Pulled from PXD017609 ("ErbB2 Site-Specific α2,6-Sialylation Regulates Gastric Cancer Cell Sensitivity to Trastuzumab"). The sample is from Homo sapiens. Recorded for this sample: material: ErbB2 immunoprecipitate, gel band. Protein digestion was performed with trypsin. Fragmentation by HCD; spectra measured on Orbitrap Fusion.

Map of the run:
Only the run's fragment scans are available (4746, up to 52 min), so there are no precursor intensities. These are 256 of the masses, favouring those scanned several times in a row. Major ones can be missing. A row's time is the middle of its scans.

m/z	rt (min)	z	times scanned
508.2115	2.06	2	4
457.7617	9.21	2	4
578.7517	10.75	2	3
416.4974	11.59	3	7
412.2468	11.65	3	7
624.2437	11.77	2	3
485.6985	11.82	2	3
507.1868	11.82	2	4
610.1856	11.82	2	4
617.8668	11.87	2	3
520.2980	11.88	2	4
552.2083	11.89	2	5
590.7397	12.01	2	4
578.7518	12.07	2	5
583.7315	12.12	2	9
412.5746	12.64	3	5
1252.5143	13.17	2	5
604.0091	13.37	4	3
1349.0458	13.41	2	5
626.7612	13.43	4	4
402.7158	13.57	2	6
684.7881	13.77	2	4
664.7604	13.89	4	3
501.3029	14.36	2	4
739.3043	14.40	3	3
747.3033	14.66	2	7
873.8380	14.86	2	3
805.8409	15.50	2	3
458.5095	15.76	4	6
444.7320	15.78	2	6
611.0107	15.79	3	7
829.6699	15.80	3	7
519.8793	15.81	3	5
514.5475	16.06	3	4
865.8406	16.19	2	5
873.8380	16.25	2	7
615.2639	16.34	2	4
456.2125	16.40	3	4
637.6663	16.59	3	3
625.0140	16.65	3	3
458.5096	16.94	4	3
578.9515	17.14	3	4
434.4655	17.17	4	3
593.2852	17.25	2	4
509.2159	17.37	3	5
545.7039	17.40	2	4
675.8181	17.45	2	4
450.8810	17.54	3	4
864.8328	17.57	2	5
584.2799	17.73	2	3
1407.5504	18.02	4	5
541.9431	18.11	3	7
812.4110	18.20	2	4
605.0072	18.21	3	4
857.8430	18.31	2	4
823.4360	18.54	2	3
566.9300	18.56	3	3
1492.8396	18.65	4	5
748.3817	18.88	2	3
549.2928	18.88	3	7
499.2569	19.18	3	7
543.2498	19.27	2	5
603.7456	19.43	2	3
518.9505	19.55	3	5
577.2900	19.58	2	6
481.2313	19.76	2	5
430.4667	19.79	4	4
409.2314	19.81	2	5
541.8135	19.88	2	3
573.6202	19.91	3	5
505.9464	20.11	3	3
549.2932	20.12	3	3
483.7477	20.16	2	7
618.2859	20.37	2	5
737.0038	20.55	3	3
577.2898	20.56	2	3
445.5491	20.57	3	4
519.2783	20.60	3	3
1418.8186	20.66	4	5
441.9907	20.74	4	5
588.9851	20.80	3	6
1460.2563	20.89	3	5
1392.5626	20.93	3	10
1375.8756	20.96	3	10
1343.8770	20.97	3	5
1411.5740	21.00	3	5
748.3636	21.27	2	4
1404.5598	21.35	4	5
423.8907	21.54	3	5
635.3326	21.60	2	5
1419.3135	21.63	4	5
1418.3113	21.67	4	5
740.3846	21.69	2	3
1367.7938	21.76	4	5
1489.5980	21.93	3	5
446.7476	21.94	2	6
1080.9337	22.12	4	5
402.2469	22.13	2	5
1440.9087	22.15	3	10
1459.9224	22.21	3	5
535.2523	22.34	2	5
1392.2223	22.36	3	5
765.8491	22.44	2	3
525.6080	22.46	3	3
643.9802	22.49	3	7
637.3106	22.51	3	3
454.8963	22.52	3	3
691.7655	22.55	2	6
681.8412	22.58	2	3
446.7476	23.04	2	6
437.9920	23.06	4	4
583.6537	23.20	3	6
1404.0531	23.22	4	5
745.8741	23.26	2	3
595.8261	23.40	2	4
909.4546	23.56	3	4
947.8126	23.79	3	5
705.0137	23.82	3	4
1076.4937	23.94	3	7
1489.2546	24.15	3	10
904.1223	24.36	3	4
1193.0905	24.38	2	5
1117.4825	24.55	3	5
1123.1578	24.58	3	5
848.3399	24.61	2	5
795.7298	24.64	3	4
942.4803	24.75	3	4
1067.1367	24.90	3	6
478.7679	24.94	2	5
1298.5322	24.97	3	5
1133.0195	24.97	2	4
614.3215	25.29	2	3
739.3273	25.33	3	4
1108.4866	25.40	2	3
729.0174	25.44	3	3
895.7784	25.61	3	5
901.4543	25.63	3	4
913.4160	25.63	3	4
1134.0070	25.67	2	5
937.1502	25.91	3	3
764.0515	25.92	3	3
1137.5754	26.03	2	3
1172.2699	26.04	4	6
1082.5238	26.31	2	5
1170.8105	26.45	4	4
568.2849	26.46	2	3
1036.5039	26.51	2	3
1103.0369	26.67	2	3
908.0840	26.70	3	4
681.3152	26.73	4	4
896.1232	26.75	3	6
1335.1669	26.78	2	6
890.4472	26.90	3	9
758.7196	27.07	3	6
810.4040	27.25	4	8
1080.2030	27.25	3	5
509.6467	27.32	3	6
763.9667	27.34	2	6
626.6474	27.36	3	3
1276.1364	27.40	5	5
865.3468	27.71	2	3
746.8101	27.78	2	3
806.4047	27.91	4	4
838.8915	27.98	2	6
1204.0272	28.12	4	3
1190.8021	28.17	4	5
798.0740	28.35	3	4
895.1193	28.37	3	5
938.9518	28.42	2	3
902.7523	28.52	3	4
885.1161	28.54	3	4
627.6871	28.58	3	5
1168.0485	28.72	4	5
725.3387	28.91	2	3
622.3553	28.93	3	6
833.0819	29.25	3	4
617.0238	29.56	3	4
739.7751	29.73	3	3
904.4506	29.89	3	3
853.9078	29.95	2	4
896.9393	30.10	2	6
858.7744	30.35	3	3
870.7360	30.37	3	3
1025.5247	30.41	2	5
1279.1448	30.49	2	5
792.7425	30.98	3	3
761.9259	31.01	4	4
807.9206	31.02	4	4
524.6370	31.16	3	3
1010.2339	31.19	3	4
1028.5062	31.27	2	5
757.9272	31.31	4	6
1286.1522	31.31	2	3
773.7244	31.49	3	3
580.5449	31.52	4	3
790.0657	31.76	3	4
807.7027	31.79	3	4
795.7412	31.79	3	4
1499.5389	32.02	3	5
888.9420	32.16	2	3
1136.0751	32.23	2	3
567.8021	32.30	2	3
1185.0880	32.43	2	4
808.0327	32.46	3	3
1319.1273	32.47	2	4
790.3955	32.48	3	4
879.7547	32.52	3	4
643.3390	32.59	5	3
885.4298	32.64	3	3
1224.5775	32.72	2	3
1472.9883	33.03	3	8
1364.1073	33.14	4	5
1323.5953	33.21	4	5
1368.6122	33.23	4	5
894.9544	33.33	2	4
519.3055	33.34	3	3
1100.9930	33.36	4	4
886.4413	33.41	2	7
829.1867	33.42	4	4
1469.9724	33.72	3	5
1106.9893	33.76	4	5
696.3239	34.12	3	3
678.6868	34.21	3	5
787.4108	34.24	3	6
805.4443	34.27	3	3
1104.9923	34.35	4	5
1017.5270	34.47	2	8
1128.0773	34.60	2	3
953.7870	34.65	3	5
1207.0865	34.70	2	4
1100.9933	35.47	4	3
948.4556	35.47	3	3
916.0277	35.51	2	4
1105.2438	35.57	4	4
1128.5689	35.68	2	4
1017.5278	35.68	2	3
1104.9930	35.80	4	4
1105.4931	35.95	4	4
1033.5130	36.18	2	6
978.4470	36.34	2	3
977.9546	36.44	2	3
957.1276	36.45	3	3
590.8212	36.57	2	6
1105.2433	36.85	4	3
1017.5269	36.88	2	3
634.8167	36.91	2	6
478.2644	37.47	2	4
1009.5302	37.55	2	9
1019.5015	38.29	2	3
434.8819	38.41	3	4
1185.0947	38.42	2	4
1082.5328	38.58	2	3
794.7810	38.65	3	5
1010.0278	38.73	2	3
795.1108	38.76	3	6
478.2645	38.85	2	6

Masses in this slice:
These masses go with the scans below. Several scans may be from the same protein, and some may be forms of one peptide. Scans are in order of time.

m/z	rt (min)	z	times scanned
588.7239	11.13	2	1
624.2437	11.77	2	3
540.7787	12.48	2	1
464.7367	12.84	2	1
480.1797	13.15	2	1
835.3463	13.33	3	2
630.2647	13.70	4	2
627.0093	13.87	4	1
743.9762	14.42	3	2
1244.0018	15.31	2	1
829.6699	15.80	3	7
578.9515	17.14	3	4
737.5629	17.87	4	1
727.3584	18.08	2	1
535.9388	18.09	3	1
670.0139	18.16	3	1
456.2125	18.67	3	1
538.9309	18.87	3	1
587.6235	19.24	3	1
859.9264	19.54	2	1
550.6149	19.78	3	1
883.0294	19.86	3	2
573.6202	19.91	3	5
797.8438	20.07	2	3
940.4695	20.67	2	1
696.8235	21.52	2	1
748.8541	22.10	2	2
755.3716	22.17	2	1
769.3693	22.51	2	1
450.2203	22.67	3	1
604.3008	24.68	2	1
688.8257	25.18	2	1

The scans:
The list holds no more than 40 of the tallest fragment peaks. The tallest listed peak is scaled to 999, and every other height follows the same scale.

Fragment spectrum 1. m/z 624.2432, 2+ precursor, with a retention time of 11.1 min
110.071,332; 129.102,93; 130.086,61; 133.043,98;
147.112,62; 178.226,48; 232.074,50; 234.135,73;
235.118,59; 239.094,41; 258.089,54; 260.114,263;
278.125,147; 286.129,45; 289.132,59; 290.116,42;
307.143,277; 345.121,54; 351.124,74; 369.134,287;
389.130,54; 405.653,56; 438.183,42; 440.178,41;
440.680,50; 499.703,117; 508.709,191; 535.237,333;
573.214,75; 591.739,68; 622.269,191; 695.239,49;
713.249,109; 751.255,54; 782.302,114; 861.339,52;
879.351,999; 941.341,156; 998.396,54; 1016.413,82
Fragment matches:
110.071  imm. H
129.102  y1-H2O
130.086  y1-NH3
133.043  imm. C(cam)
147.112  y1
232.074  b2
235.118  HP internal
258.089  PC[+57.0215] internal
289.132  y2-H2O
290.116  y2-NH3
307.143  y2
345.121  PC[+57.0215]S internal
351.124  b3-H2O
369.134  b3
389.130  PMC[+57.0215] internal
405.653  b7²⁺
438.183  y3
440.178  y7²⁺
499.703  y8-H2O²⁺
508.709  y8²⁺
535.237  y4
573.214  PC[+57.0215]SPM internal
622.269  y5
695.239  b6-H2O
713.249  b6
782.302  y6
861.339  y7-H2O
879.351  y7
941.341  b8
998.396  y8-H2O
1016.413  y8
What it could be:
1. AC[+57.0215]HPC[+57.0215]SPMC[+57.0215]K (confidence 99%)
From: Receptor tyrosine-protein kinase erbB-2 (ERBB2, P04626)

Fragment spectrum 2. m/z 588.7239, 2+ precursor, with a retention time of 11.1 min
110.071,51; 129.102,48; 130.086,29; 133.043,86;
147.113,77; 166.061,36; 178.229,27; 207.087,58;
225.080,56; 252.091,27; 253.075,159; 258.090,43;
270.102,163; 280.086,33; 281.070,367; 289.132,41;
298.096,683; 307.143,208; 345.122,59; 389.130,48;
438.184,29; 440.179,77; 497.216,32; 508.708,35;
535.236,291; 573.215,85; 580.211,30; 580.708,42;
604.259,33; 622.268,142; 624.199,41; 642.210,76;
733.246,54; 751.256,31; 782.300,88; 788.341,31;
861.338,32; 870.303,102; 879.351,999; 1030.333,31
Compared with scan 1, this peptide measures about 71.04 Da lighter. Recurring here: that scan's y2, y3, y4, y5, y6, y7, y7²⁺ and y8²⁺. Moved by the same mass: that scan's b3 to 298.096 (b2 here), b6 to 642.210 (b5 here), b8 to 870.303 (b7 here).
Fragment matches:
110.071  imm. H
129.102  y1-H2O
130.086  y1-NH3
133.043  a1
147.113  y1
258.090  PC[+57.0215] internal
270.102  a2
280.086  b2-H2O
289.132  y2-H2O
298.096  b2
307.143  y2
345.122  PC[+57.0215]S internal
389.130  PMC[+57.0215] internal
438.184  y3
440.179  y7²⁺
508.708  y8²⁺
535.236  y4
573.215  PC[+57.0215]SPM internal
580.211  precursor-NH3²⁺
580.708  precursor-NH3²⁺ iso1
604.259  y5-H2O
622.268  y5
624.199  b5-H2O
642.210  b5
733.246  PC[+57.0215]SPMC[+57.0215] internal
782.300  y6
861.338  y7-H2O
870.303  b7
879.351  y7
1030.333  b8
What it could be:
1. C[+57.0215]HPC[+57.0215]SPMC[+57.0215]K (confidence 99%)
From: Receptor tyrosine-protein kinase erbB-2 (ERBB2, P04626)

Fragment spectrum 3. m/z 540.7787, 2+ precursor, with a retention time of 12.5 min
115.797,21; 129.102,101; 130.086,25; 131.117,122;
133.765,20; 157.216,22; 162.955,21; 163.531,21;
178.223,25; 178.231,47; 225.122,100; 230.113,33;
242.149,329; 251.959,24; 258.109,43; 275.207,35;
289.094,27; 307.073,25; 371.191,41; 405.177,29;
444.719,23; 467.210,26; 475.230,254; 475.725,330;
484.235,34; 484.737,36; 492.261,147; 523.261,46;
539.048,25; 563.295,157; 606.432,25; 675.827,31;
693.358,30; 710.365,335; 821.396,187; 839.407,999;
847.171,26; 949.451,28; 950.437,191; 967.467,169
Fragment matches:
129.102  y1-H2O
130.086  y1-NH3
225.122  b2-NH3
230.113  QE-CO internal
242.149  b2
258.109  QE internal
275.207  y2
289.094  AGC[+57.0215] internal
371.191  b3
405.177  QEF internal
475.230  y4-NH3
475.725  y8-NH3²⁺
484.235  y8²⁺
484.737  y8²⁺ iso1
492.261  y4
563.295  y5
710.365  y6
821.396  y7-H2O
839.407  y7
949.451  y8-H2O
950.437  y8-NH3
967.467  y8
What it could be:
1. IQEFAGC[+57.0215]KK (confidence 99%)
From: Receptor tyrosine-protein kinase erbB-2 (ERBB2, P04626)

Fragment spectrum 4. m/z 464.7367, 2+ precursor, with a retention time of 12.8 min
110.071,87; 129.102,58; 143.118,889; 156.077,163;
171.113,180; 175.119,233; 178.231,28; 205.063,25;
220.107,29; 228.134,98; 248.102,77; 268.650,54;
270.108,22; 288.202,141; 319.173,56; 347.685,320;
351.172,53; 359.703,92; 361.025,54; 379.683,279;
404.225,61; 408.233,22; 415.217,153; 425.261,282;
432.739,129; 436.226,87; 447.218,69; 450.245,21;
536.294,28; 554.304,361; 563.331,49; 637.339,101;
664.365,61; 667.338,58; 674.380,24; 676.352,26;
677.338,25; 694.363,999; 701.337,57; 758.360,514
Fragment matches:
110.071  imm. H
143.118  a2
171.113  b2
175.119  y1
205.063  GM[+15.9949] internal
228.134  b3
268.650  y4-H2O²⁺
288.202  y2
319.173  y5-CH4SO²⁺
347.685  y6-CH4SO²⁺
351.172  y5²⁺
379.683  y6²⁺
404.225  y7-CH4SO²⁺
408.233  y3-NH3
425.261  y3
432.739  precursor-CH4SO²⁺
436.226  y7²⁺
536.294  y4-H2O
554.304  y4
637.339  y5-CH4SO
694.363  y6-CH4SO
701.337  y5
758.360  y6
What it could be:
1. GLGM[+15.9949]EHLR (confidence 99%)
From: Receptor tyrosine-protein kinase erbB-2 (ERBB2, P04626)

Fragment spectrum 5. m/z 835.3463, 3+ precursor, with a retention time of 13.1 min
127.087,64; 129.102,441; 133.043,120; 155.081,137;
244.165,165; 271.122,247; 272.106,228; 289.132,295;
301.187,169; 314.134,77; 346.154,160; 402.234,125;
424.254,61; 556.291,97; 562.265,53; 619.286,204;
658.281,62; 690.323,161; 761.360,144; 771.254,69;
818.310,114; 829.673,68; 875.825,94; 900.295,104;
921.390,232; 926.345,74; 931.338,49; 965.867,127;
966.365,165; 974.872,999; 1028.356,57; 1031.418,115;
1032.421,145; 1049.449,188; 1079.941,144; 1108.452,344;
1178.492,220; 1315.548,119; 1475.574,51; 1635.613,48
Fragment matches:
127.087  GP-CO internal
129.102  y1-H2O
133.043  a1
155.081  GP internal
244.165  y2
271.122  b2-H2O
272.106  b2-NH3
289.132  b2
301.187  y3
314.134  PTD internal
346.154  b3
402.234  y4
556.291  b5
562.265  y5
619.286  y6
658.281  y12²⁺
690.323  y7
761.360  y8
771.254  PTDC[+57.0215]C[+57.0215]H internal
818.310  y14²⁺
829.673  precursor-NH3³⁺
875.825  y15²⁺
921.390  y9
926.345  y16²⁺
965.867  y17-H2O²⁺
966.365  y17-NH3²⁺
974.872  y17²⁺
1031.418  y18²⁺
1032.421  y10-NH3
1049.449  y10
1079.941  y19²⁺
1108.452  y20²⁺
1178.492  y11
1315.548  y12
1475.574  y13
1635.613  y14
What it could be:
1. C[+57.0215]KGPLPTDC[+57.0215]C[+57.0215]HEQC[+57.0215]AAGC[+57.0215]TGPK (confidence 99%)
From: Receptor tyrosine-protein kinase erbB-2 (ERBB2, P04626)

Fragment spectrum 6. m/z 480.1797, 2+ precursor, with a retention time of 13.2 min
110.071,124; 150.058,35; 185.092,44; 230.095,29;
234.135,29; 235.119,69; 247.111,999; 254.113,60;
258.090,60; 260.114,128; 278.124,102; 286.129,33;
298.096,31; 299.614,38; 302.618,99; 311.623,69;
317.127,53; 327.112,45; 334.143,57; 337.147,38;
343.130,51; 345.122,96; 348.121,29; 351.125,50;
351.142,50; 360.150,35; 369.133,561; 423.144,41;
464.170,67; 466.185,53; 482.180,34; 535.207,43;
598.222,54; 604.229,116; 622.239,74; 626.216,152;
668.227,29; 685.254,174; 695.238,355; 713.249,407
Against scan 1, this peptide measures about 288.13 Da lighter. The peaks in common include scan 1's b3 and b6. Shifted by that mass: scan 1's y3 to 150.058 (y1 here), y4 to 247.111 (y2 here), y5 to 334.143 (y3 here).
Fragment matches:
110.071  imm. H
150.058  y1
185.092  SP internal
230.095  PC[+57.0215]-CO internal
235.119  HP internal
247.111  y2
258.090  PC[+57.0215] internal
298.096  C[+57.0215]H internal
327.112  PC[+57.0215]S-H2O internal
334.143  y3
345.122  PC[+57.0215]S internal
348.121  b6-H2O²⁺
351.125  b3-H2O
369.133  b3
466.185  b4
482.180  HPC[+57.0215]S internal
598.222  a5
626.216  b5
685.254  a6
695.238  b6-H2O
713.249  b6
What it could be:
1. AC[+57.0215]HPC[+57.0215]SPM (confidence 98%)
From: Receptor tyrosine-protein kinase erbB-2 (ERBB2, P04626)

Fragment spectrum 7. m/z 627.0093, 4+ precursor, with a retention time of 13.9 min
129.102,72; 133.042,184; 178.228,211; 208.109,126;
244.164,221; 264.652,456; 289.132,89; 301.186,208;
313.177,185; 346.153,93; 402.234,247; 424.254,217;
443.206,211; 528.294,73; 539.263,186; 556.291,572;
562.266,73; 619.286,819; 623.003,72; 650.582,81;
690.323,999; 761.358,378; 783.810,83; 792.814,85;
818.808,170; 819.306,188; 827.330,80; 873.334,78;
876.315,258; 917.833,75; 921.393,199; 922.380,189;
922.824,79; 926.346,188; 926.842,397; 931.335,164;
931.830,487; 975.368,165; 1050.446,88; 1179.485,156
Compared with scan 5, the neutral mass is about 0.99 Da heavier. Recurring here: that scan's y2, y3, y4, y5, y6, y7, y8 and y9. Shifted by that mass, divided by the ion's charge: that scan's y10 to 1050.446, y11 to 1179.485, y14²⁺ to 818.808, y15²⁺ to 876.315, y16²⁺ to 926.842.
Fragment matches:
129.102  y1-H2O
133.042  a1
244.164  y2
289.132  b2
301.186  y3
346.153  b3
402.234  y4
443.206  b4
528.294  a5
539.263  b5-NH3
556.291  b5
562.266  y5
619.286  y6
650.582  y17³⁺
690.323  y7
761.358  y8
783.810  b13-H2O²⁺
792.814  b13²⁺
818.808  y14²⁺
819.306  y14²⁺ iso1
876.315  y15²⁺
917.833  y16-H2O²⁺
921.393  y9
926.842  y16²⁺
975.368  y17²⁺
1050.446  y10
1179.485  y11
What it could be:
1. C[+57.0215]KGPLPTDC[+57.0215]C[+57.0215]HEQ[+0.9840]C[+57.0215]AAGC[+57.0215]TGPK (confidence 98%)
From: Receptor tyrosine-protein kinase erbB-2 (ERBB2, P04626)

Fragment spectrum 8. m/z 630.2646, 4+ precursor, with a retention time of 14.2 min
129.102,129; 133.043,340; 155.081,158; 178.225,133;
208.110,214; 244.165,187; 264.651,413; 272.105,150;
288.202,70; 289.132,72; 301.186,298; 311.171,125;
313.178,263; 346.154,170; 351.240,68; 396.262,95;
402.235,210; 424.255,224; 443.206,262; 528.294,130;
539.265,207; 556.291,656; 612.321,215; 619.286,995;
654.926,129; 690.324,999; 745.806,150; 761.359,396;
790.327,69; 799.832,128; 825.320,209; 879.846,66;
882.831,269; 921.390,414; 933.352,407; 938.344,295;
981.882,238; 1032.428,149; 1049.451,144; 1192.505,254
Relative to scan 5, the neutral mass is about 14.01 Da heavier. Shared peaks include that scan's y2, y3, y4, y6, y7, y8, y9 and y10. Moved by the same mass, divided by the ion's charge: scan 5's y11 to 1192.505, y14²⁺ to 825.320, y15²⁺ to 882.831, y16²⁺ to 933.352, y17²⁺ to 981.882.
Fragment matches:
129.102  y1-H2O
133.043  a1
155.081  GP internal
244.165  y2
272.105  b2-NH3
289.132  b2
301.186  y3
346.154  b3
396.262  KGPL internal
402.235  y4
443.206  b4
528.294  a5
539.265  b5-NH3
556.291  b5
619.286  y6
654.926  y17³⁺
690.324  y7
761.359  y8
790.327  b13-H2O²⁺
825.320  y14²⁺
882.831  y15²⁺
921.390  y9
933.352  y16²⁺
981.882  y17²⁺
1032.428  y10-NH3
1049.451  y10
1192.505  y11
What it could be:
1. C[+57.0215]KGPLPTDC[+57.0215]C[+57.0215]HE[+14.0157]QC[+57.0215]AAGC[+57.0215]TGPK (confidence 90%)
From: Receptor tyrosine-protein kinase erbB-2 (ERBB2, P04626)

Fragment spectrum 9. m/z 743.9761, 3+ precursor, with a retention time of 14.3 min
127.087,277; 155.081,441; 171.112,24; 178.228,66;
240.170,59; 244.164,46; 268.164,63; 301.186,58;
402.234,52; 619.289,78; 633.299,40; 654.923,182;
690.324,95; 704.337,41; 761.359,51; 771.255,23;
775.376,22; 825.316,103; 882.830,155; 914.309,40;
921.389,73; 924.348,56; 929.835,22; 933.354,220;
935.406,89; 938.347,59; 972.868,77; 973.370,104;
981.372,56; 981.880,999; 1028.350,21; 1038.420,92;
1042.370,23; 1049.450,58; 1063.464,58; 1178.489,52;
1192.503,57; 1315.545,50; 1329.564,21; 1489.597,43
Compared with scan 5, the neutral mass is about 274.11 Da lighter. Shared peaks include scan 5's y2, y3, y4, y6, y7 and y8.
Fragment matches:
127.087  a2
155.081  b2
240.170  a3
244.164  y2
268.164  b3
301.186  y3
402.234  y4
619.289  y6
654.923  y17³⁺
690.324  y7
761.359  y8
771.255  PTDC[+57.0215]C[+57.0215]H internal
825.316  y14²⁺
882.830  y15²⁺
924.348  y16-H2O²⁺
933.354  y16²⁺
935.406  y9
972.868  y17-H2O²⁺
973.370  y17-NH3²⁺
981.880  y17²⁺
1038.420  b9
1063.464  y10
1192.503  y11
1329.564  y12
1489.597  y13
What it could be:
1. GPLPTDC[+57.0215]C[+57.0215]HEQC[+71.0371]AAGC[+57.0215]TGPK (confidence 90%)
From: Receptor tyrosine-protein kinase erbB-2 (ERBB2, P04626)

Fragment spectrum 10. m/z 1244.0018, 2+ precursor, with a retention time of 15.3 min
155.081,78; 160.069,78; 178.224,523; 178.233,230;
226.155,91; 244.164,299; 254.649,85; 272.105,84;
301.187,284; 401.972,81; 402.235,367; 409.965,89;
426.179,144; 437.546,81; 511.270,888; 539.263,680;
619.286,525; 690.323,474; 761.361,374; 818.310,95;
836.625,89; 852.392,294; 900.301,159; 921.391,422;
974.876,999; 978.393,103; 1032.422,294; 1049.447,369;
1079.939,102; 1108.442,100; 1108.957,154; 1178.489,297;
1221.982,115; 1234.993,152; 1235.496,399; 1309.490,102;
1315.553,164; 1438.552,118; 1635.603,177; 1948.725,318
Relative to scan 5, the neutral mass is about 17.03 Da lighter. Recurring here: that scan's y10, y11, y12, y14, y14²⁺, y17²⁺, y19²⁺ and y20²⁺. Moved by the same mass: that scan's b2 to 272.105, b5 to 539.263.
Fragment matches:
155.081  GP internal
226.155  y2-H2O
244.164  y2
272.105  b2
301.187  y3
402.235  y4
426.179  b4
511.270  a5
539.263  b5
619.286  y6
690.323  y7
761.361  y8
818.310  y14²⁺
852.392  b8
921.391  y9
974.876  y17²⁺
1032.422  y10-NH3
1049.447  y10
1079.939  y19²⁺
1108.442  y20²⁺
1178.489  y11
1234.993  precursor-H2O²⁺
1235.496  precursor-NH3²⁺
1315.553  y12
1438.552  b12
1635.603  y14
1948.725  y17
What it could be:
1. C[+39.9949]KGPLPTDC[+57.0215]C[+57.0215]HEQC[+57.0215]AAGC[+57.0215]TGPK (confidence 75%)
From: Receptor tyrosine-protein kinase erbB-2 (ERBB2, P04626), if the peptide is right

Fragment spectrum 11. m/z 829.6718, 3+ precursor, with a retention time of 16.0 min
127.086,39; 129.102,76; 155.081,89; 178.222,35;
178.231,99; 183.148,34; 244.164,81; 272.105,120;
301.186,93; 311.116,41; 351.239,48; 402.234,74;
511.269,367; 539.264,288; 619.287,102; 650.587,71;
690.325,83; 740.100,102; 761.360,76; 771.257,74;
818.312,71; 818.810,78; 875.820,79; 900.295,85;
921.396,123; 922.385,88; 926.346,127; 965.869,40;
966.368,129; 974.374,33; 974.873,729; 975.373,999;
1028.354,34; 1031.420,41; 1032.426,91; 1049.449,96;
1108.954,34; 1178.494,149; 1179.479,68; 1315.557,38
Compared with scan 5, this peptide measures about 17.02 Da lighter. Recurring here: that scan's y10, y11, y12, y14²⁺, y15²⁺, y16²⁺, y17²⁺ and y18²⁺. Shifted by that mass: scan 5's b2 to 272.105, b5 to 539.264.
Fragment matches:
127.086  GP-CO internal
129.102  y1-H2O
155.081  GP internal
244.164  y2
272.105  b2
301.186  y3
311.116  b3-H2O
402.234  y4
511.269  a5
539.264  b5
619.287  y6
690.325  y7
761.360  y8
771.257  PTDC[+57.0215]C[+57.0215]H internal
818.312  y14²⁺
818.810  y14²⁺ iso1
875.820  y15²⁺
921.396  y9
926.346  y16²⁺
965.869  y17-H2O²⁺
966.368  y17-NH3²⁺
974.873  y17²⁺
975.373  y17²⁺ iso1
1031.420  y18²⁺
1032.426  y10-NH3
1049.449  y10
1178.494  y11
1315.557  y12
What it could be:
1. C[+39.9949]KGPLPTDC[+57.0215]C[+57.0215]HEQC[+57.0215]AAGC[+57.0215]TGPK (confidence 75%)
From: Receptor tyrosine-protein kinase erbB-2 (ERBB2, P04626), if the peptide is right

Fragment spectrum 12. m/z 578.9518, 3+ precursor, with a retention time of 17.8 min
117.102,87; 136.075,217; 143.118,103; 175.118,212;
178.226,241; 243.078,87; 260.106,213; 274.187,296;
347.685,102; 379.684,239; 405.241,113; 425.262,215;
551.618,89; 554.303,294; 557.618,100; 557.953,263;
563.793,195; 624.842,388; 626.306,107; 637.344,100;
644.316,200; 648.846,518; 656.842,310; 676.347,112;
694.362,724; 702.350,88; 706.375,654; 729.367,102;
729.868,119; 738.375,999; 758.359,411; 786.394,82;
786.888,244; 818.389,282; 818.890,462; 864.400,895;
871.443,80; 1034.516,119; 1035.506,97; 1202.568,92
Fragment matches: nothing assigned
What it could be: unidentified

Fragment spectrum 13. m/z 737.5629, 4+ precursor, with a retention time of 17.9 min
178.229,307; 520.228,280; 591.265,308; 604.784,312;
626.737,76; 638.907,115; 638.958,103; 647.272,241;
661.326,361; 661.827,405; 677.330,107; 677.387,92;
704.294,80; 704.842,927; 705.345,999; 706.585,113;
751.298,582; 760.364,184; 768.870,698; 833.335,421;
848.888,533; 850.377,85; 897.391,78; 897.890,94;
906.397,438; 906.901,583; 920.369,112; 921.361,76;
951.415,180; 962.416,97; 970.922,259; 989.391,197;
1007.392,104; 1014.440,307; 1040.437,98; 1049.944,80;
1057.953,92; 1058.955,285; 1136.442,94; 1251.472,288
Fragment matches:
520.228  y5
591.265  y6
604.784  y11²⁺
647.272  b5
661.326  y12²⁺
661.827  y12²⁺ iso1
704.294  b6
704.842  y13²⁺
705.345  y13²⁺ iso1
751.298  y7
760.364  y14-NH3²⁺
768.870  y14²⁺
833.335  b7
848.888  y15²⁺
897.391  y16-H2O²⁺
897.890  y16-NH3²⁺
906.397  y16²⁺
906.901  y16²⁺ iso1
920.369  b8
951.415  y9
962.416  y17-NH3²⁺
970.922  y17²⁺
989.391  b9-H2O
1007.392  b9
1014.440  y18²⁺
1040.437  b18-H2O²⁺
1057.953  y19²⁺
1136.442  b10
1251.472  b11
What it could be:
1. GSRC[+57.0215]WGESSEDC[+57.0215]QSLTRTVC[+57.0215]AGGC[+57.0215]AR (confidence 99%)
From: Receptor tyrosine-protein kinase erbB-2 (ERBB2, P04626)

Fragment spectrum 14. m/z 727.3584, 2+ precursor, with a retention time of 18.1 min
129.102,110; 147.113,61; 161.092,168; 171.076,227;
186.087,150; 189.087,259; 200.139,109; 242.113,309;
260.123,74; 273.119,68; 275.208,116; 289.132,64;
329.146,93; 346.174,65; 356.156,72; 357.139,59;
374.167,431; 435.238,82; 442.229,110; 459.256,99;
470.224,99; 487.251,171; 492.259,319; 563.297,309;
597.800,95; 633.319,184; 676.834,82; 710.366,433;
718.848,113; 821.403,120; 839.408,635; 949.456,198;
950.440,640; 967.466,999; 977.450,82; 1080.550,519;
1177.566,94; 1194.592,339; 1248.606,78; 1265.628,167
Relative to scan 3, this peptide measures about 373.16 Da heavier. Shared peaks include scan 3's y2, y4, y5, y6, y7 and y8.
Fragment matches:
129.102  y1-H2O
147.113  y1
161.092  a2
171.076  b2-H2O
186.087  AN internal
189.087  b2
242.113  b3-H2O
260.123  b3
273.119  SAN internal
275.208  y2
289.132  C[+57.0215]K internal
346.174  a4
356.156  b4-H2O
357.139  b4-NH3
374.167  b4
435.238  y3
459.256  a5
470.224  b5-NH3
487.251  b5
492.259  y4
563.297  y5
597.800  y10²⁺
633.319  y11²⁺
676.834  y12²⁺
710.366  y6
718.848  precursor-NH3²⁺
821.403  y7-H2O
839.408  y7
949.456  y8-H2O
950.440  y8-NH3
967.466  y8
1080.550  y9
1177.566  y10-NH3
1194.592  y10
1248.606  y11-NH3
1265.628  y11
What it could be:
1. TSANIQEFAGC[+57.0215]KK (confidence 99%)
From: Receptor tyrosine-protein kinase erbB-2 (ERBB2, P04626)

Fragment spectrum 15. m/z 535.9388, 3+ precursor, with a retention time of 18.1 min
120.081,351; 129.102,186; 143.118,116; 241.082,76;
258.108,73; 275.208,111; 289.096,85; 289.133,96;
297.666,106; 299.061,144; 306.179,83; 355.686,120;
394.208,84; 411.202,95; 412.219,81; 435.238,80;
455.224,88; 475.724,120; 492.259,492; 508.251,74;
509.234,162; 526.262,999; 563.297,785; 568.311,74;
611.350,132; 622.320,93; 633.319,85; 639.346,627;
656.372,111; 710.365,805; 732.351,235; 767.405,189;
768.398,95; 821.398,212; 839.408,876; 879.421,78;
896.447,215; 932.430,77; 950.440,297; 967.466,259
Fragment matches:
120.081  imm. F
129.102  y1-H2O
143.118  a2
258.108  QE internal
275.208  y2
289.096  AGC[+57.0215] internal
289.133  C[+57.0215]K internal
355.686  y6²⁺
394.208  b5-H2O
411.202  y7-H2O²⁺
412.219  b5
435.238  y3
475.724  y8-NH3²⁺
492.259  y4
508.251  b6-H2O
509.234  b6-NH3
526.262  b6
563.297  y5
611.350  a7
622.320  b7-NH3
633.319  y11²⁺
639.346  b7
710.365  y6
767.405  b8
821.398  y7-H2O
839.408  y7
879.421  b9-NH3
896.447  b9
950.440  y8-NH3
967.466  y8
What it could be:
1. AVT[-18.0106]SANIQEFAGC[+57.0215]KK (confidence 50%)
2. AVTS[-18.0106]ANIQEFAGC[+57.0215]KK (confidence 35%)
Localization is not certain.
From: Receptor tyrosine-protein kinase erbB-2 (ERBB2, P04626)

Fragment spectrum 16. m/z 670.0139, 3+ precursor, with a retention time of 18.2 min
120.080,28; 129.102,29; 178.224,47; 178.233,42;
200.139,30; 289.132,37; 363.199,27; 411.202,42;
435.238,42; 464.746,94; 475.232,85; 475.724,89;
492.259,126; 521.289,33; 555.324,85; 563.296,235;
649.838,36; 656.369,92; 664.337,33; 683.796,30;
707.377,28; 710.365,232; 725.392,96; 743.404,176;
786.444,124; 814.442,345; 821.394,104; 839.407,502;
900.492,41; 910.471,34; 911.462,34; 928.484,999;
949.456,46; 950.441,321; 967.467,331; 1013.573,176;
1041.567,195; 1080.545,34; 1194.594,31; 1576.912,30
Relative to scan 14, this peptide measures about 554.32 Da heavier. Recurring here: that scan's y3, y4, y5, y6, y7, y8, y9 and y10. Shifted by that mass: that scan's b2 to 743.404 (b7 here), b3 to 814.442 (b8 here), b4 to 928.484 (b9 here), b5 to 1041.567 (b10 here).
Fragment matches:
120.080  imm. F
129.102  y1-H2O
289.132  C[+57.0215]K internal
363.199  b7-H2O²⁺
411.202  y7-H2O²⁺
435.238  y3
464.746  b9²⁺
475.232  y4-NH3
475.724  y8-NH3²⁺
492.259  y4
521.289  b10²⁺
555.324  b5
563.296  y5
649.838  b12²⁺
656.369  b6
664.337  precursor-NH3³⁺
710.365  y6
725.392  b7-H2O
743.404  b7
786.444  a8
814.442  b8
821.394  y7-H2O
839.407  y7
900.492  a9
910.471  b9-H2O
911.462  b9-NH3
928.484  b9
949.456  y8-H2O
950.441  y8-NH3
967.467  y8
1013.573  a10
1041.567  b10
1080.545  y9
1194.594  y10
What it could be:
1. EVRAVTSANIQEFAGC[+57.0215]KK (confidence 99%)
From: Receptor tyrosine-protein kinase erbB-2 (ERBB2, P04626)

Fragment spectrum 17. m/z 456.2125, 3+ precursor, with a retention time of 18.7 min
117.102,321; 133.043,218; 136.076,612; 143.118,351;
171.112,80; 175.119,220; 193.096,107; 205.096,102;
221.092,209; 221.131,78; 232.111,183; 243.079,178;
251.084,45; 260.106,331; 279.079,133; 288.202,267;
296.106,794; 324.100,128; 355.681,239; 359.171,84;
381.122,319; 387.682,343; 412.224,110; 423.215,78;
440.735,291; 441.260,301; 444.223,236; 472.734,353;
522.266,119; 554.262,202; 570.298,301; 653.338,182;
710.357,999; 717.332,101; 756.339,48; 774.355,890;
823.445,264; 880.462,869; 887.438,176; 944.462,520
Fragment matches:
133.043  imm. C(cam)
136.076  imm. Y
143.118  GL-CO internal
171.112  GL internal
175.119  y1
193.096  YG-CO internal
221.092  YG internal
221.131  y3²⁺
232.111  a2
260.106  b2
288.202  y2
296.106  C[+57.0215]Y-CO internal
324.100  C[+57.0215]Y internal
355.681  y6-CH4SO²⁺
359.171  y5²⁺
381.122  C[+57.0215]YG internal
387.682  y6²⁺
412.224  y7-CH4SO²⁺
440.735  y8-CH4SO²⁺
441.260  y3
444.223  y7²⁺
472.734  y8²⁺
522.266  y9-CH4SO²⁺
554.262  y9²⁺
570.298  y4
653.338  y5-CH4SO
710.357  y6-CH4SO
717.332  y5
756.339  y6-H2O
774.355  y6
823.445  y7-CH4SO
880.462  y8-CH4SO
887.438  y7
944.462  y8
What it could be:
1. VC[+57.0215]YGLGM[+15.9949]EH[+15.9949]LR (confidence 90%)
From: Receptor tyrosine-protein kinase erbB-2 (ERBB2, P04626)

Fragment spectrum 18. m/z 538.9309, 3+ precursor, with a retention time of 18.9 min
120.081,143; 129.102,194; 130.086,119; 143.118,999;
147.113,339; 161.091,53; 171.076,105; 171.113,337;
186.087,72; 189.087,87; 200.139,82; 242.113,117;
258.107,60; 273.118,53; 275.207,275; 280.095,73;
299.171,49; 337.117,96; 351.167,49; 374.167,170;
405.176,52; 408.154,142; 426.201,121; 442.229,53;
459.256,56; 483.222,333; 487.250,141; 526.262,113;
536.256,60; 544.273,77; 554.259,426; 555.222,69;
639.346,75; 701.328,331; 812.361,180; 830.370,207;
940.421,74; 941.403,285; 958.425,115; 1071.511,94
Fragment matches:
120.081  imm. F
129.102  y1-H2O
130.086  y1-NH3
143.118  a2
147.113  y1
161.091  TS-CO internal
171.076  TS-H2O internal
171.113  b2
186.087  AN internal
189.087  TS internal
242.113  y4²⁺
258.107  QE internal
273.118  SAN internal
275.207  y2
280.095  C[+47.9847]K internal
299.171  ANI internal
337.117  GC[+47.9847]K internal
351.167  y6²⁺
374.167  TSAN internal
405.176  QEF internal
408.154  AGC[+47.9847]K internal
426.201  y3
483.222  y4
526.262  b6-H2O
536.256  y9²⁺
544.273  b6
554.259  y5
639.346  b7-H2O
701.328  y6
812.361  y7-H2O
830.370  y7
940.421  y8-H2O
941.403  y8-NH3
958.425  y8
1071.511  y9
What it could be:
1. AVTSANIQEFAGC[+47.9847]KK (confidence 90%)
From: Receptor tyrosine-protein kinase erbB-2 (ERBB2, P04626)

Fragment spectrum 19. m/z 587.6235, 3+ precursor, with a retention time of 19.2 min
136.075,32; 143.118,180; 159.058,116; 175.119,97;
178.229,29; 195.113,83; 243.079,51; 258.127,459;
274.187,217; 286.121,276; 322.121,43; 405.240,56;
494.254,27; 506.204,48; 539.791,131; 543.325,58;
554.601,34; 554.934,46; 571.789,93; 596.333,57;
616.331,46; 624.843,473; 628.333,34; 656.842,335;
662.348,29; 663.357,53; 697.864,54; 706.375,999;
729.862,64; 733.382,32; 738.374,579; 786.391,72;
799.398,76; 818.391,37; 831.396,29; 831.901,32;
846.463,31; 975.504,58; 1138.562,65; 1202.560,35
Fragment matches:
136.075  imm. Y
175.119  y1
258.127  a2
274.187  y2
286.121  b2
405.240  y6²⁺
506.204  b4
539.791  y9-CH4SO²⁺
571.789  y9²⁺
596.333  y10-CH4SO²⁺
624.843  y11-CH4SO²⁺
628.333  y10²⁺
656.842  y11²⁺
706.375  y12-CH4SO²⁺
729.862  y12-NH3²⁺
738.374  y12²⁺
786.391  y13-CH4SO²⁺
818.391  y13²⁺
What it could be:
1. [+26.0157]-VC[+57.0215]YGLGM[+15.9949]EHLREVR (confidence 85%)
From: Receptor tyrosine-protein kinase erbB-2 (ERBB2, P04626)

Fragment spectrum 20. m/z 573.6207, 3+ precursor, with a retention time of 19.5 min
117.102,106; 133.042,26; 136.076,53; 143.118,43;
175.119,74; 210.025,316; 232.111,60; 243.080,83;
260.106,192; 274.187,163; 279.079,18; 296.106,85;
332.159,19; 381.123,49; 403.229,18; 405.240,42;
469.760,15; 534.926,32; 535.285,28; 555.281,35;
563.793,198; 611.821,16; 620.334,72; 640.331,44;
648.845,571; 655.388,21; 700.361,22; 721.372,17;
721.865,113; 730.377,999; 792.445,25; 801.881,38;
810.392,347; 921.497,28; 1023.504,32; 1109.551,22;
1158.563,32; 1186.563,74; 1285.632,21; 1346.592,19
Compared with scan 19, this peptide measures about 42.01 Da lighter. The peaks in common include that scan's y1, y2 and y6²⁺.
Fragment matches:
133.042  imm. C(cam)
136.076  imm. Y
175.119  y1
232.111  a2
260.106  b2
274.187  y2
381.123  C[+57.0215]YG internal
403.229  y3
405.240  y6²⁺
469.760  y7²⁺
535.285  y8²⁺
555.281  y9-NH3²⁺
563.793  y9²⁺
611.821  y10-NH3²⁺
620.334  y10²⁺
640.331  y11-NH3²⁺
648.845  y11²⁺
655.388  y5-NH3
721.372  y12-H2O²⁺
721.865  y12-NH3²⁺
730.377  y12²⁺
792.445  y6-NH3
801.881  y13-NH3²⁺
810.392  y13²⁺
921.497  y7-NH3
1109.551  y9-NH3
What it could be:
1. VC[+57.0215]YGLGMEHLREVR (confidence 99%)
From: Receptor tyrosine-protein kinase erbB-2 (ERBB2, P04626)

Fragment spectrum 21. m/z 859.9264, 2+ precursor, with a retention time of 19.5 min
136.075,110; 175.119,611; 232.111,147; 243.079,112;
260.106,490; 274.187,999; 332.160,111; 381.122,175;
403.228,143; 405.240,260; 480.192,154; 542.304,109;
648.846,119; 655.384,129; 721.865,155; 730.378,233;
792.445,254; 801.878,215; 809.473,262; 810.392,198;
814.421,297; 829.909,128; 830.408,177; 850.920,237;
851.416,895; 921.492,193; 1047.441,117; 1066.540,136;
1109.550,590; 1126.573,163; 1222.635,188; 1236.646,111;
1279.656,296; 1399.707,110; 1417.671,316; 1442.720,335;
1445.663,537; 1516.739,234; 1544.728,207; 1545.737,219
The same neutral mass as scan 20, at another charge and at about the same time. The peaks in common include that scan's b2, y1, y2, y3, y11²⁺, y12²⁺ and y13²⁺.
Fragment matches:
136.075  imm. Y
175.119  y1
232.111  a2
260.106  b2
274.187  y2
381.122  C[+57.0215]YG internal
403.228  y3
480.192  b4
542.304  y4-NH3
648.846  y11²⁺
655.384  y5-NH3
721.865  y12-NH3²⁺
730.378  y12²⁺
792.445  y6-NH3
801.878  y13-NH3²⁺
809.473  y6
810.392  y13²⁺
850.920  precursor-H2O²⁺
851.416  precursor-NH3²⁺
921.492  y7-NH3
1047.441  b9
1109.550  y9-NH3
1126.573  y9
1222.635  y10-NH3
1279.656  y11-NH3
1417.671  a12
1442.720  y12-NH3
1445.663  b12
1516.739  a13
1544.728  b13
1545.737  b13 iso1
What it could be:
1. VC[+57.0215]YGLGMEHLREVR (confidence 99%)
From: Receptor tyrosine-protein kinase erbB-2 (ERBB2, P04626)

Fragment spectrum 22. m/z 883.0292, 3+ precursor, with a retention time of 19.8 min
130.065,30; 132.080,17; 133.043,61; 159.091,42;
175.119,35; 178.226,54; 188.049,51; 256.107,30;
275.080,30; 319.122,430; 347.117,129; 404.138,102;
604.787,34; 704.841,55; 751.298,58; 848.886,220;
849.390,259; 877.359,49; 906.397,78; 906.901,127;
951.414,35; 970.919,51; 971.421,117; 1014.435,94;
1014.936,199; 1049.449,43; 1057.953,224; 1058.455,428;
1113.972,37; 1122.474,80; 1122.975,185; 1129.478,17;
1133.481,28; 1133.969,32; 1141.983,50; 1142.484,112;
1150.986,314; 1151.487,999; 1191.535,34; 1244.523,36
Relative to scan 13, the neutral mass is about 300.16 Da lighter. Shared peaks include that scan's y9, y11²⁺, y13²⁺, y15²⁺, y16²⁺, y17²⁺, y18²⁺ and y19²⁺. Moved by the same mass: that scan's b5 to 347.117 (b2 here), b6 to 404.138 (b3 here).
Fragment matches:
133.043  a1
159.091  imm. W
175.119  y1
275.080  GGC[+57.0215] internal
319.122  a2
347.117  b2
404.138  b3
604.787  y11²⁺
704.841  y13²⁺
751.298  y7
848.886  y15²⁺
849.390  y15²⁺ iso1
877.359  precursor-NH3³⁺
906.397  y16²⁺
906.901  y16²⁺ iso1
951.414  y9
970.919  y17²⁺
971.421  y17²⁺ iso1
1014.435  y18²⁺
1014.936  y18²⁺ iso1
1049.449  y19-NH3²⁺
1057.953  y19²⁺
1058.455  y19²⁺ iso1
1122.474  y20²⁺
1122.975  y20²⁺ iso1
1141.983  y21-H2O²⁺
1142.484  y21-H2O²⁺ iso1
1150.986  y21²⁺
1191.535  y11-NH3
What it could be:
1. C[+57.0215]WGESSEDC[+57.0215]QSLTRTVC[+57.0215]AGGC[+57.0215]AR (confidence 99%)
From: Receptor tyrosine-protein kinase erbB-2 (ERBB2, P04626)

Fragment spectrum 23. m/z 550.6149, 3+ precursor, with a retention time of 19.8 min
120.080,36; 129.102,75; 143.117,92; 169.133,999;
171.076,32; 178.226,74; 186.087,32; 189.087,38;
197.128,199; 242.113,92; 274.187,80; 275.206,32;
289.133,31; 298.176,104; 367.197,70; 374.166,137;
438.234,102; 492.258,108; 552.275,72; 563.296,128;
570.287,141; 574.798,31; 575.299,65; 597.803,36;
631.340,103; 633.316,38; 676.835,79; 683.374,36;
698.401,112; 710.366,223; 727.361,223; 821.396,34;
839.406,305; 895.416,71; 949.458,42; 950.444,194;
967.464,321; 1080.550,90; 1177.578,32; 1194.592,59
Relative to scan 14, the neutral mass is about 196.12 Da heavier. Shared peaks include scan 14's y6, y7, y8, y9, y10, y10²⁺, y11²⁺ and y12²⁺. Shifted by that mass: that scan's b4 to 570.287 (b6 here), b5 to 683.374 (b7 here).
Fragment matches:
120.080  imm. F
129.102  y1-H2O
169.133  a2
171.076  TS-H2O internal
186.087  AN internal
189.087  TS internal
197.128  b2
275.206  y2
289.133  C[+57.0215]K internal
298.176  b3
367.197  b4-H2O
374.166  TSAN internal
438.234  b5-H2O
492.258  y4
552.275  b6-H2O
563.296  y5
570.287  b6
597.803  y10²⁺
633.316  y11²⁺
676.835  y12²⁺
683.374  b7
710.366  y6
727.361  y13²⁺
821.396  y7-H2O
839.406  y7
949.458  y8-H2O
950.444  y8-NH3
967.464  y8
1080.550  y9
1177.578  y10-NH3
1194.592  y10
What it could be:
1. [+26.0157]-AVTSANIQEFAGC[+57.0215]KK (confidence 85%)
From: Receptor tyrosine-protein kinase erbB-2 (ERBB2, P04626)

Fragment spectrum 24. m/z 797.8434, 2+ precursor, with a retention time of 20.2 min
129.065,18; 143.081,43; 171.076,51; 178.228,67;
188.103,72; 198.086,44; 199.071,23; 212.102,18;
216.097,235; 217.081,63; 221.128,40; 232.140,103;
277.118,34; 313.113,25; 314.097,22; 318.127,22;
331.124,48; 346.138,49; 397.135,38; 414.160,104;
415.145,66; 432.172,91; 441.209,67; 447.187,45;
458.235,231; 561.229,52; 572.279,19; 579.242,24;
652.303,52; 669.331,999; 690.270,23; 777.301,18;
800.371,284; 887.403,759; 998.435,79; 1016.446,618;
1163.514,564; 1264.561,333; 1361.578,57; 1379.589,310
Fragment matches:
188.103  a2
198.086  b2-H2O
199.071  b2-NH3
212.102  PN internal
216.097  b2
217.081  TD internal
232.140  y2
277.118  FE internal
313.113  b3-H2O
314.097  b3-NH3
318.127  TDT internal
331.124  b3
414.160  b4-H2O
415.145  b4-NH3
432.172  b4
441.209  y4-NH3
458.235  y4
561.229  b5-H2O
572.279  y5
579.242  b5
652.303  y6-NH3
669.331  y6
690.270  b6-H2O
777.301  b7-H2O
800.371  y7
887.403  y8
998.435  y9-H2O
1016.446  y9
1163.514  y10
1264.561  y11
1361.578  y12-H2O
1379.589  y12
What it could be:
1. NTDTFESMPNPEGR (confidence 99%)
From: Receptor tyrosine-protein kinase erbB-2 (ERBB2, P04626)

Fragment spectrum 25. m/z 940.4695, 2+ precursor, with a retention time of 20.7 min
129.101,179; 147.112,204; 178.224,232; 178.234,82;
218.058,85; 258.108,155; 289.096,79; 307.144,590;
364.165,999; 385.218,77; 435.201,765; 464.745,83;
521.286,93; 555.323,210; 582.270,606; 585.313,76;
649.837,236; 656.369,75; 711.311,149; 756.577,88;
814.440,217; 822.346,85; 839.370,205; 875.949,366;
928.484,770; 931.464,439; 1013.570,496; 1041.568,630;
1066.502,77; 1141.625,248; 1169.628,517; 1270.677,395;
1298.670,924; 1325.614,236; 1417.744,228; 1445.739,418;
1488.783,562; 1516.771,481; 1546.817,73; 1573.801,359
Relative to scan 16, the neutral mass is about 128.10 Da lighter. The peaks in common include scan 16's b5, b6, b8, b9, b9²⁺, b10, b10²⁺ and b12²⁺. Moved by the same mass: scan 16's y3 to 307.144 (y2 here), y4 to 364.165 (y3 here), y5 to 435.201 (y4 here), y6 to 582.270 (y5 here), y7 to 711.311 (y6 here).
Fragment matches:
129.101  y1-H2O
147.112  y1
218.058  GC[+57.0215] internal
258.108  QE internal
289.096  AGC[+57.0215] internal
307.144  y2
364.165  y3
385.218  b3
435.201  y4
464.745  b9²⁺
521.286  b10²⁺
555.323  b5
582.270  y5
585.313  b11²⁺
649.837  b12²⁺
656.369  b6
711.311  y6
814.440  b8
822.346  y7-NH3
839.370  y7
875.949  y16²⁺
928.484  b9
931.464  precursor-H2O²⁺
1013.570  a10
1041.568  b10
1066.502  y9
1141.625  a11
1169.628  b11
1270.677  a12
1298.670  b12
1325.614  y12
1417.744  a13
1445.739  b13
1488.783  a14
1516.771  b14
1573.801  b15
What it could be:
1. EVRAVTSANIQEFAGC[+57.0215]K (confidence 99%)
From: Receptor tyrosine-protein kinase erbB-2 (ERBB2, P04626)

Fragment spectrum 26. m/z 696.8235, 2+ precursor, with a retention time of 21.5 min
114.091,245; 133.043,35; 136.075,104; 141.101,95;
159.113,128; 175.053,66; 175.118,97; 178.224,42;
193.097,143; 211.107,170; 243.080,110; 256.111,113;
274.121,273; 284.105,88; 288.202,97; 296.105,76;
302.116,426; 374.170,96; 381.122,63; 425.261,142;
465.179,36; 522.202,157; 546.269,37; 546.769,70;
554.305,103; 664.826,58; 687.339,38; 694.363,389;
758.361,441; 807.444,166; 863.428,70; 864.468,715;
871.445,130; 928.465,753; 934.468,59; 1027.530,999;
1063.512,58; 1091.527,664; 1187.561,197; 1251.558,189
Relative to scan 4, the neutral mass is about 464.17 Da heavier. Recurring here: that scan's y1, y2, y3, y4 and y6.
Fragment matches:
114.091  a1
133.043  imm. C(cam)
136.075  imm. Y
175.118  y1
274.121  a2
284.105  b2-H2O
288.202  y2
302.116  b2
381.122  C[+57.0215]YG internal
425.261  y3
465.179  b3
522.202  b4
546.269  y9²⁺
554.305  y4
664.826  precursor-CH4SO²⁺
694.363  y6-CH4SO
758.361  y6
807.444  y7-CH4SO
864.468  y8-CH4SO
871.445  y7
928.465  y8
1027.530  y9-CH4SO
1091.527  y9
1187.561  y10-CH4SO
1251.558  y10
What it could be:
1. [+42.0106]-VC[+57.0215]YGLGM[+15.9949]EHLR (confidence 85%)
From: Receptor tyrosine-protein kinase erbB-2 (ERBB2, P04626)

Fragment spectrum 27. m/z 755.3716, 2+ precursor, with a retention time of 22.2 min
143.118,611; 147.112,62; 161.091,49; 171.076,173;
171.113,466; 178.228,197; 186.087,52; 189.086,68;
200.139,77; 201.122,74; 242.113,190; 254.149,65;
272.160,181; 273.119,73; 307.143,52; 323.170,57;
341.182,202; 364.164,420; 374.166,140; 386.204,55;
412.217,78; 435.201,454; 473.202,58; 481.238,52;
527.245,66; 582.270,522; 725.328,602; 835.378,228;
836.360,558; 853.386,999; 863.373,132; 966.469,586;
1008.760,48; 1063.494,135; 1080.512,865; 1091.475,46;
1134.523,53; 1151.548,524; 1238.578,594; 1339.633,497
Compared with scan 25, the neutral mass is about 370.20 Da lighter. The peaks in common include scan 25's y1, y2, y3, y4 and y5.
Fragment matches:
143.118  a2
147.112  y1
161.091  TS-CO internal
171.076  TS-H2O internal
171.113  b2
186.087  AN internal
189.086  TS internal
201.122  VT internal
254.149  b3-H2O
272.160  b3
273.119  SAN internal
307.143  y2
341.182  b4-H2O
364.164  y3
374.166  TSAN internal
386.204  SANI internal
412.217  b5-H2O
435.201  y4
527.245  b6-NH3
582.270  y5
725.328  y6
835.378  y7-H2O
836.360  y7-NH3
853.386  y7
966.469  y8
1063.494  y9-NH3
1080.512  y9
1134.523  y10-NH3
1151.548  y10
1238.578  y11
1339.633  y12
What it could be:
1. AVTSANIQE[+14.0157]FAGC[+57.0215]K (confidence 90%)
From: Receptor tyrosine-protein kinase erbB-2 (ERBB2, P04626)

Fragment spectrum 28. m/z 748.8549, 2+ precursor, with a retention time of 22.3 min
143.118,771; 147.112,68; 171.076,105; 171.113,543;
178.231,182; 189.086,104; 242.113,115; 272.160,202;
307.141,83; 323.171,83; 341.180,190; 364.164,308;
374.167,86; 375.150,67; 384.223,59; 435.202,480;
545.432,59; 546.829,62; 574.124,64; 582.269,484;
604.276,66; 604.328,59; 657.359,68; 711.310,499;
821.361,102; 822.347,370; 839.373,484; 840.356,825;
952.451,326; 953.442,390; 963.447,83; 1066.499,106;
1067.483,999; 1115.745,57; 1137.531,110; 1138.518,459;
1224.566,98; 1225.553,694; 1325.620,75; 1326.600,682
Relative to scan 27, this peptide measures about 13.03 Da lighter. Recurring here: that scan's b2, b3, y1, y2, y3, y4 and y5. Moved by the same mass: scan 27's y9 to 1067.483, y10 to 1138.518, y11 to 1225.553, y12 to 1326.600.
Fragment matches:
143.118  a2
147.112  y1
171.076  TS-H2O internal
171.113  b2
189.086  TS internal
272.160  b3
307.141  y2
341.180  b4-H2O
364.164  y3
375.150  TSAN[+0.9840] internal
435.202  y4
582.269  y5
604.276  y11-H2O²⁺
711.310  y6
821.361  y7-H2O
822.347  y7-NH3
839.373  y7
952.451  y8
1067.483  y9
1138.518  y10
1225.553  y11
1326.600  y12
What it could be:
1. AVTSAN[+0.9840]IQEFAGC[+57.0215]K (confidence 90%)
2. AVTSANIQ[+0.9840]EFAGC[+57.0215]K (confidence 5%)
Localization is not certain.
From: Receptor tyrosine-protein kinase erbB-2 (ERBB2, P04626)

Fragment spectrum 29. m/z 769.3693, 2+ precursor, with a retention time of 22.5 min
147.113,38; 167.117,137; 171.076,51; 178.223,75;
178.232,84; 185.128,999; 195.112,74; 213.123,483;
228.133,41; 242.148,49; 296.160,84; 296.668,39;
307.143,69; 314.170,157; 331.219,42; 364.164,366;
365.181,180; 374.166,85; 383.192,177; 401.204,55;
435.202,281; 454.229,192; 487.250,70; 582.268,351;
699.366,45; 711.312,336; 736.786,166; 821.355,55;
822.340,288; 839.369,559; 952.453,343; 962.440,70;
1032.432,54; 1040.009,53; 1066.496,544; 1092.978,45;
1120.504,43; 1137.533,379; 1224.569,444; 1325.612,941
Against scan 27, the neutral mass is about 28.00 Da heavier. The peaks in common include that scan's y1, y2, y3, y4 and y5.
Fragment matches:
147.113  y1
185.128  a2
195.112  b2-H2O
213.123  b2
228.133  NI internal
242.148  IQ internal
296.160  b3-H2O
307.143  y2
314.170  b3
364.164  y3
374.166  TSAN internal
383.192  b4-H2O
401.204  b4
435.202  y4
454.229  b5-H2O
582.268  y5
699.366  b7
711.312  y6
821.355  y7-H2O
822.340  y7-NH3
839.369  y7
952.453  y8
1066.496  y9
1120.504  y10-NH3
1137.533  y10
1224.569  y11
1325.612  y12
What it could be:
1. [+42.0106]-AVTSANIQEFAGC[+57.0215]K (confidence 85%)
From: Receptor tyrosine-protein kinase erbB-2 (ERBB2, P04626)

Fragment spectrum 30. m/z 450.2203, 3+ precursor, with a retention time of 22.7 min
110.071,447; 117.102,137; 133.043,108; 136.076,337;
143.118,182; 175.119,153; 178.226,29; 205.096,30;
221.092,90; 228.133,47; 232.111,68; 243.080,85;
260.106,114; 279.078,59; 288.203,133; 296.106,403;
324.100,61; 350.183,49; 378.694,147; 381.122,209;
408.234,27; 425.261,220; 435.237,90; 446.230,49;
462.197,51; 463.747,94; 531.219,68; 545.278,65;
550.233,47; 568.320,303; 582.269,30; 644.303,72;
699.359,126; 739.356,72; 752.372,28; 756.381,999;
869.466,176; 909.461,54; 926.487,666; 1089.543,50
Compared with scan 17, the neutral mass is about 17.98 Da lighter. Shared peaks include scan 17's b2, y1 and y2. Moved by the same mass, divided by the ion's charge: that scan's y5 to 699.359, y5²⁺ to 350.183, y6 to 756.381, y6²⁺ to 378.694, y7 to 869.466.
Fragment matches:
110.071  imm. H
133.043  imm. C(cam)
136.076  imm. Y
175.119  y1
221.092  YG internal
228.133  GLG internal
232.111  a2
260.106  b2
288.203  y2
296.106  C[+57.0215]Y-CO internal
324.100  C[+57.0215]Y internal
350.183  y5²⁺
378.694  y6²⁺
381.122  C[+57.0215]YG internal
408.234  y3-NH3
425.261  y3
435.237  y7²⁺
463.747  y8²⁺
545.278  y9²⁺
568.320  y4
699.359  y5
739.356  y6-NH3
756.381  y6
869.466  y7
909.461  y8-NH3
926.487  y8
1089.543  y9
What it could be:
1. VC[+57.0215]YGLGME[+14.0157]HLR (confidence 90%)
From: Receptor tyrosine-protein kinase erbB-2 (ERBB2, P04626)

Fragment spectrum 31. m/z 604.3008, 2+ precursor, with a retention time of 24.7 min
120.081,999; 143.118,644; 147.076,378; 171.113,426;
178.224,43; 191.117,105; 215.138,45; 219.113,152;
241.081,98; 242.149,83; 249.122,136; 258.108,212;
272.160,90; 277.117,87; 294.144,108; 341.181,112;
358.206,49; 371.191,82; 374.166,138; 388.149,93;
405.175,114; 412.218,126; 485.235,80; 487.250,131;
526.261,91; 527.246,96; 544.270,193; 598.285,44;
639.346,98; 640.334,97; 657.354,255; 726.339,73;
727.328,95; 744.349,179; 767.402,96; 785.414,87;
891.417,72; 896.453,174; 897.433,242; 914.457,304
Relative to scan 18, the neutral mass is about 407.18 Da lighter. Shared peaks include that scan's b2 and b6. Shifted by that mass: that scan's y5 to 147.076 (y2 here), y6 to 294.144 (y3 here).
Fragment matches:
120.081  imm. F
143.118  a2
147.076  y2
171.113  b2
191.117  FA-CO internal
219.113  FA internal
242.149  IQ internal
249.122  EF-CO internal
258.108  QE internal
272.160  b3
277.117  EF internal
294.144  y3
341.181  b4-H2O
371.191  IQE internal
374.166  TSAN internal
405.175  y4-H2O
412.218  b5-H2O
485.235  NIQE internal
526.261  b6-H2O
527.246  b6-NH3
544.270  b6
639.346  b7-H2O
640.334  b7-NH3
657.354  b7
767.402  b8-H2O
785.414  b8
896.453  b9-H2O
897.433  b9-NH3
914.457  b9
What it could be:
1. AVTSANIQEFAG (confidence 99%)
From: Receptor tyrosine-protein kinase erbB-2 (ERBB2, P04626)

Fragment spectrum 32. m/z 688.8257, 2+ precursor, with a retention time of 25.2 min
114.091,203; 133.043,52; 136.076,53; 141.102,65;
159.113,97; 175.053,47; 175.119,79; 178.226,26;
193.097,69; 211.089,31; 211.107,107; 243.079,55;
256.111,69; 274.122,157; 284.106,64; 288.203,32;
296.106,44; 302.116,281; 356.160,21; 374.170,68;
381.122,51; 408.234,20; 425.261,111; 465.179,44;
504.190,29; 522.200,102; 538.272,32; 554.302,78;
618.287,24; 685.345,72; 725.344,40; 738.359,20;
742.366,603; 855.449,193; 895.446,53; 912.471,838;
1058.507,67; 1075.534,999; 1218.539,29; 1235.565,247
Compared with scan 26, the neutral mass is about 16.00 Da lighter. Recurring here: scan 26's b2, b3, b4, y1, y2, y3 and y4. Shifted by that mass, divided by the ion's charge: scan 26's y6 to 742.366, y7 to 855.449, y8 to 912.471, y9 to 1075.534, y9²⁺ to 538.272.
Fragment matches:
114.091  a1
133.043  imm. C(cam)
136.076  imm. Y
175.119  y1
274.122  a2
284.106  b2-H2O
288.203  y2
302.116  b2
381.122  C[+57.0215]YG internal
408.234  y3-NH3
425.261  y3
465.179  b3
504.190  b4-H2O
522.200  b4
538.272  y9²⁺
554.302  y4
618.287  y10²⁺
685.345  y5
725.344  y6-NH3
742.366  y6
855.449  y7
895.446  y8-NH3
912.471  y8
1058.507  y9-NH3
1075.534  y9
1218.539  y10-NH3
1235.565  y10
What it could be:
1. [+42.0106]-VC[+57.0215]YGLGMEHLR (confidence 80%)
From: Receptor tyrosine-protein kinase erbB-2 (ERBB2, P04626), if the peptide is right

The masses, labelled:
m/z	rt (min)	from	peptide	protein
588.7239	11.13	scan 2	C[+57.0215]HPC[+57.0215]SPMC[+57.0215]K	ERBB2
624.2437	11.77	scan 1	AC[+57.0215]HPC[+57.0215]SPMC[+57.0215]K	ERBB2
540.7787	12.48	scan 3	IQEFAGC[+57.0215]KK	ERBB2
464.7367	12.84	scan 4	GLGM[+15.9949]EHLR	ERBB2
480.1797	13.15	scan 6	AC[+57.0215]HPC[+57.0215]SPM	ERBB2
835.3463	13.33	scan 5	C[+57.0215]KGPLPTDC[+57.0215]C[+57.0215]HEQC[+57.0215]AAGC[+57.0215]TGPK	ERBB2
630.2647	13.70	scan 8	C[+57.0215]KGPLPTDC[+57.0215]C[+57.0215]HE[+14.0157]QC[+57.0215]AAGC[+57.0215]TGPK	ERBB2
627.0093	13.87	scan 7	C[+57.0215]KGPLPTDC[+57.0215]C[+57.0215]HEQ[+0.9840]C[+57.0215]AAGC[+57.0215]TGPK	ERBB2
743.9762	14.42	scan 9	GPLPTDC[+57.0215]C[+57.0215]HEQC[+71.0371]AAGC[+57.0215]TGPK	ERBB2
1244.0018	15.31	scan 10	C[+39.9949]KGPLPTDC[+57.0215]C[+57.0215]HEQC[+57.0215]AAGC[+57.0215]TGPK (uncertain)	ERBB2, if the peptide is right
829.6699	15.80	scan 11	C[+39.9949]KGPLPTDC[+57.0215]C[+57.0215]HEQC[+57.0215]AAGC[+57.0215]TGPK (uncertain)	ERBB2, if the peptide is right
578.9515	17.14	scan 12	unassigned	-
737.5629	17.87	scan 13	GSRC[+57.0215]WGESSEDC[+57.0215]QSLTRTVC[+57.0215]AGGC[+57.0215]AR	ERBB2
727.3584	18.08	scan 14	TSANIQEFAGC[+57.0215]KK	ERBB2
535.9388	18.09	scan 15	AVT[-18.0106]SANIQEFAGC[+57.0215]KK (site uncertain)	ERBB2
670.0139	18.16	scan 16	EVRAVTSANIQEFAGC[+57.0215]KK	ERBB2
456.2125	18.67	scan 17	VC[+57.0215]YGLGM[+15.9949]EH[+15.9949]LR	ERBB2
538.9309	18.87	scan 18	AVTSANIQEFAGC[+47.9847]KK	ERBB2
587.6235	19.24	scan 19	[+26.0157]-VC[+57.0215]YGLGM[+15.9949]EHLREVR	ERBB2
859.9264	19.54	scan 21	VC[+57.0215]YGLGMEHLREVR	ERBB2
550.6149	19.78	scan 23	[+26.0157]-AVTSANIQEFAGC[+57.0215]KK	ERBB2
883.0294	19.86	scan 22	C[+57.0215]WGESSEDC[+57.0215]QSLTRTVC[+57.0215]AGGC[+57.0215]AR	ERBB2
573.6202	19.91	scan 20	VC[+57.0215]YGLGMEHLREVR	ERBB2
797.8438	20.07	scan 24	NTDTFESMPNPEGR	ERBB2
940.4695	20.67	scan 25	EVRAVTSANIQEFAGC[+57.0215]K	ERBB2
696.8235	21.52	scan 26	[+42.0106]-VC[+57.0215]YGLGM[+15.9949]EHLR	ERBB2
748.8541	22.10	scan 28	AVTSAN[+0.9840]IQEFAGC[+57.0215]K (site uncertain)	ERBB2
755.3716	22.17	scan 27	AVTSANIQE[+14.0157]FAGC[+57.0215]K	ERBB2
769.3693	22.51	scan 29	[+42.0106]-AVTSANIQEFAGC[+57.0215]K	ERBB2
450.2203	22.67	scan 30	VC[+57.0215]YGLGME[+14.0157]HLR	ERBB2
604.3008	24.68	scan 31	AVTSANIQEFAG	ERBB2
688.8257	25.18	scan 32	[+42.0106]-VC[+57.0215]YGLGMEHLR (uncertain)	ERBB2, if the peptide is right

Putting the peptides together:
- Scans 1, 2, 3, 4, 5, 6, 7, 8, 9, 13, 14, 15, 16, 17, 18, 19, 20, 21, 22, 23, 24, 25, 26, 27, 28, 29, 30 and 31: 18 peptides of Receptor tyrosine-protein kinase erbB-2 (ERBB2, P04626). These scans cover residues 191-248, 275-288 and 341-369 of its 1255 residues. Scans 10, 11 and 32 may belong here too.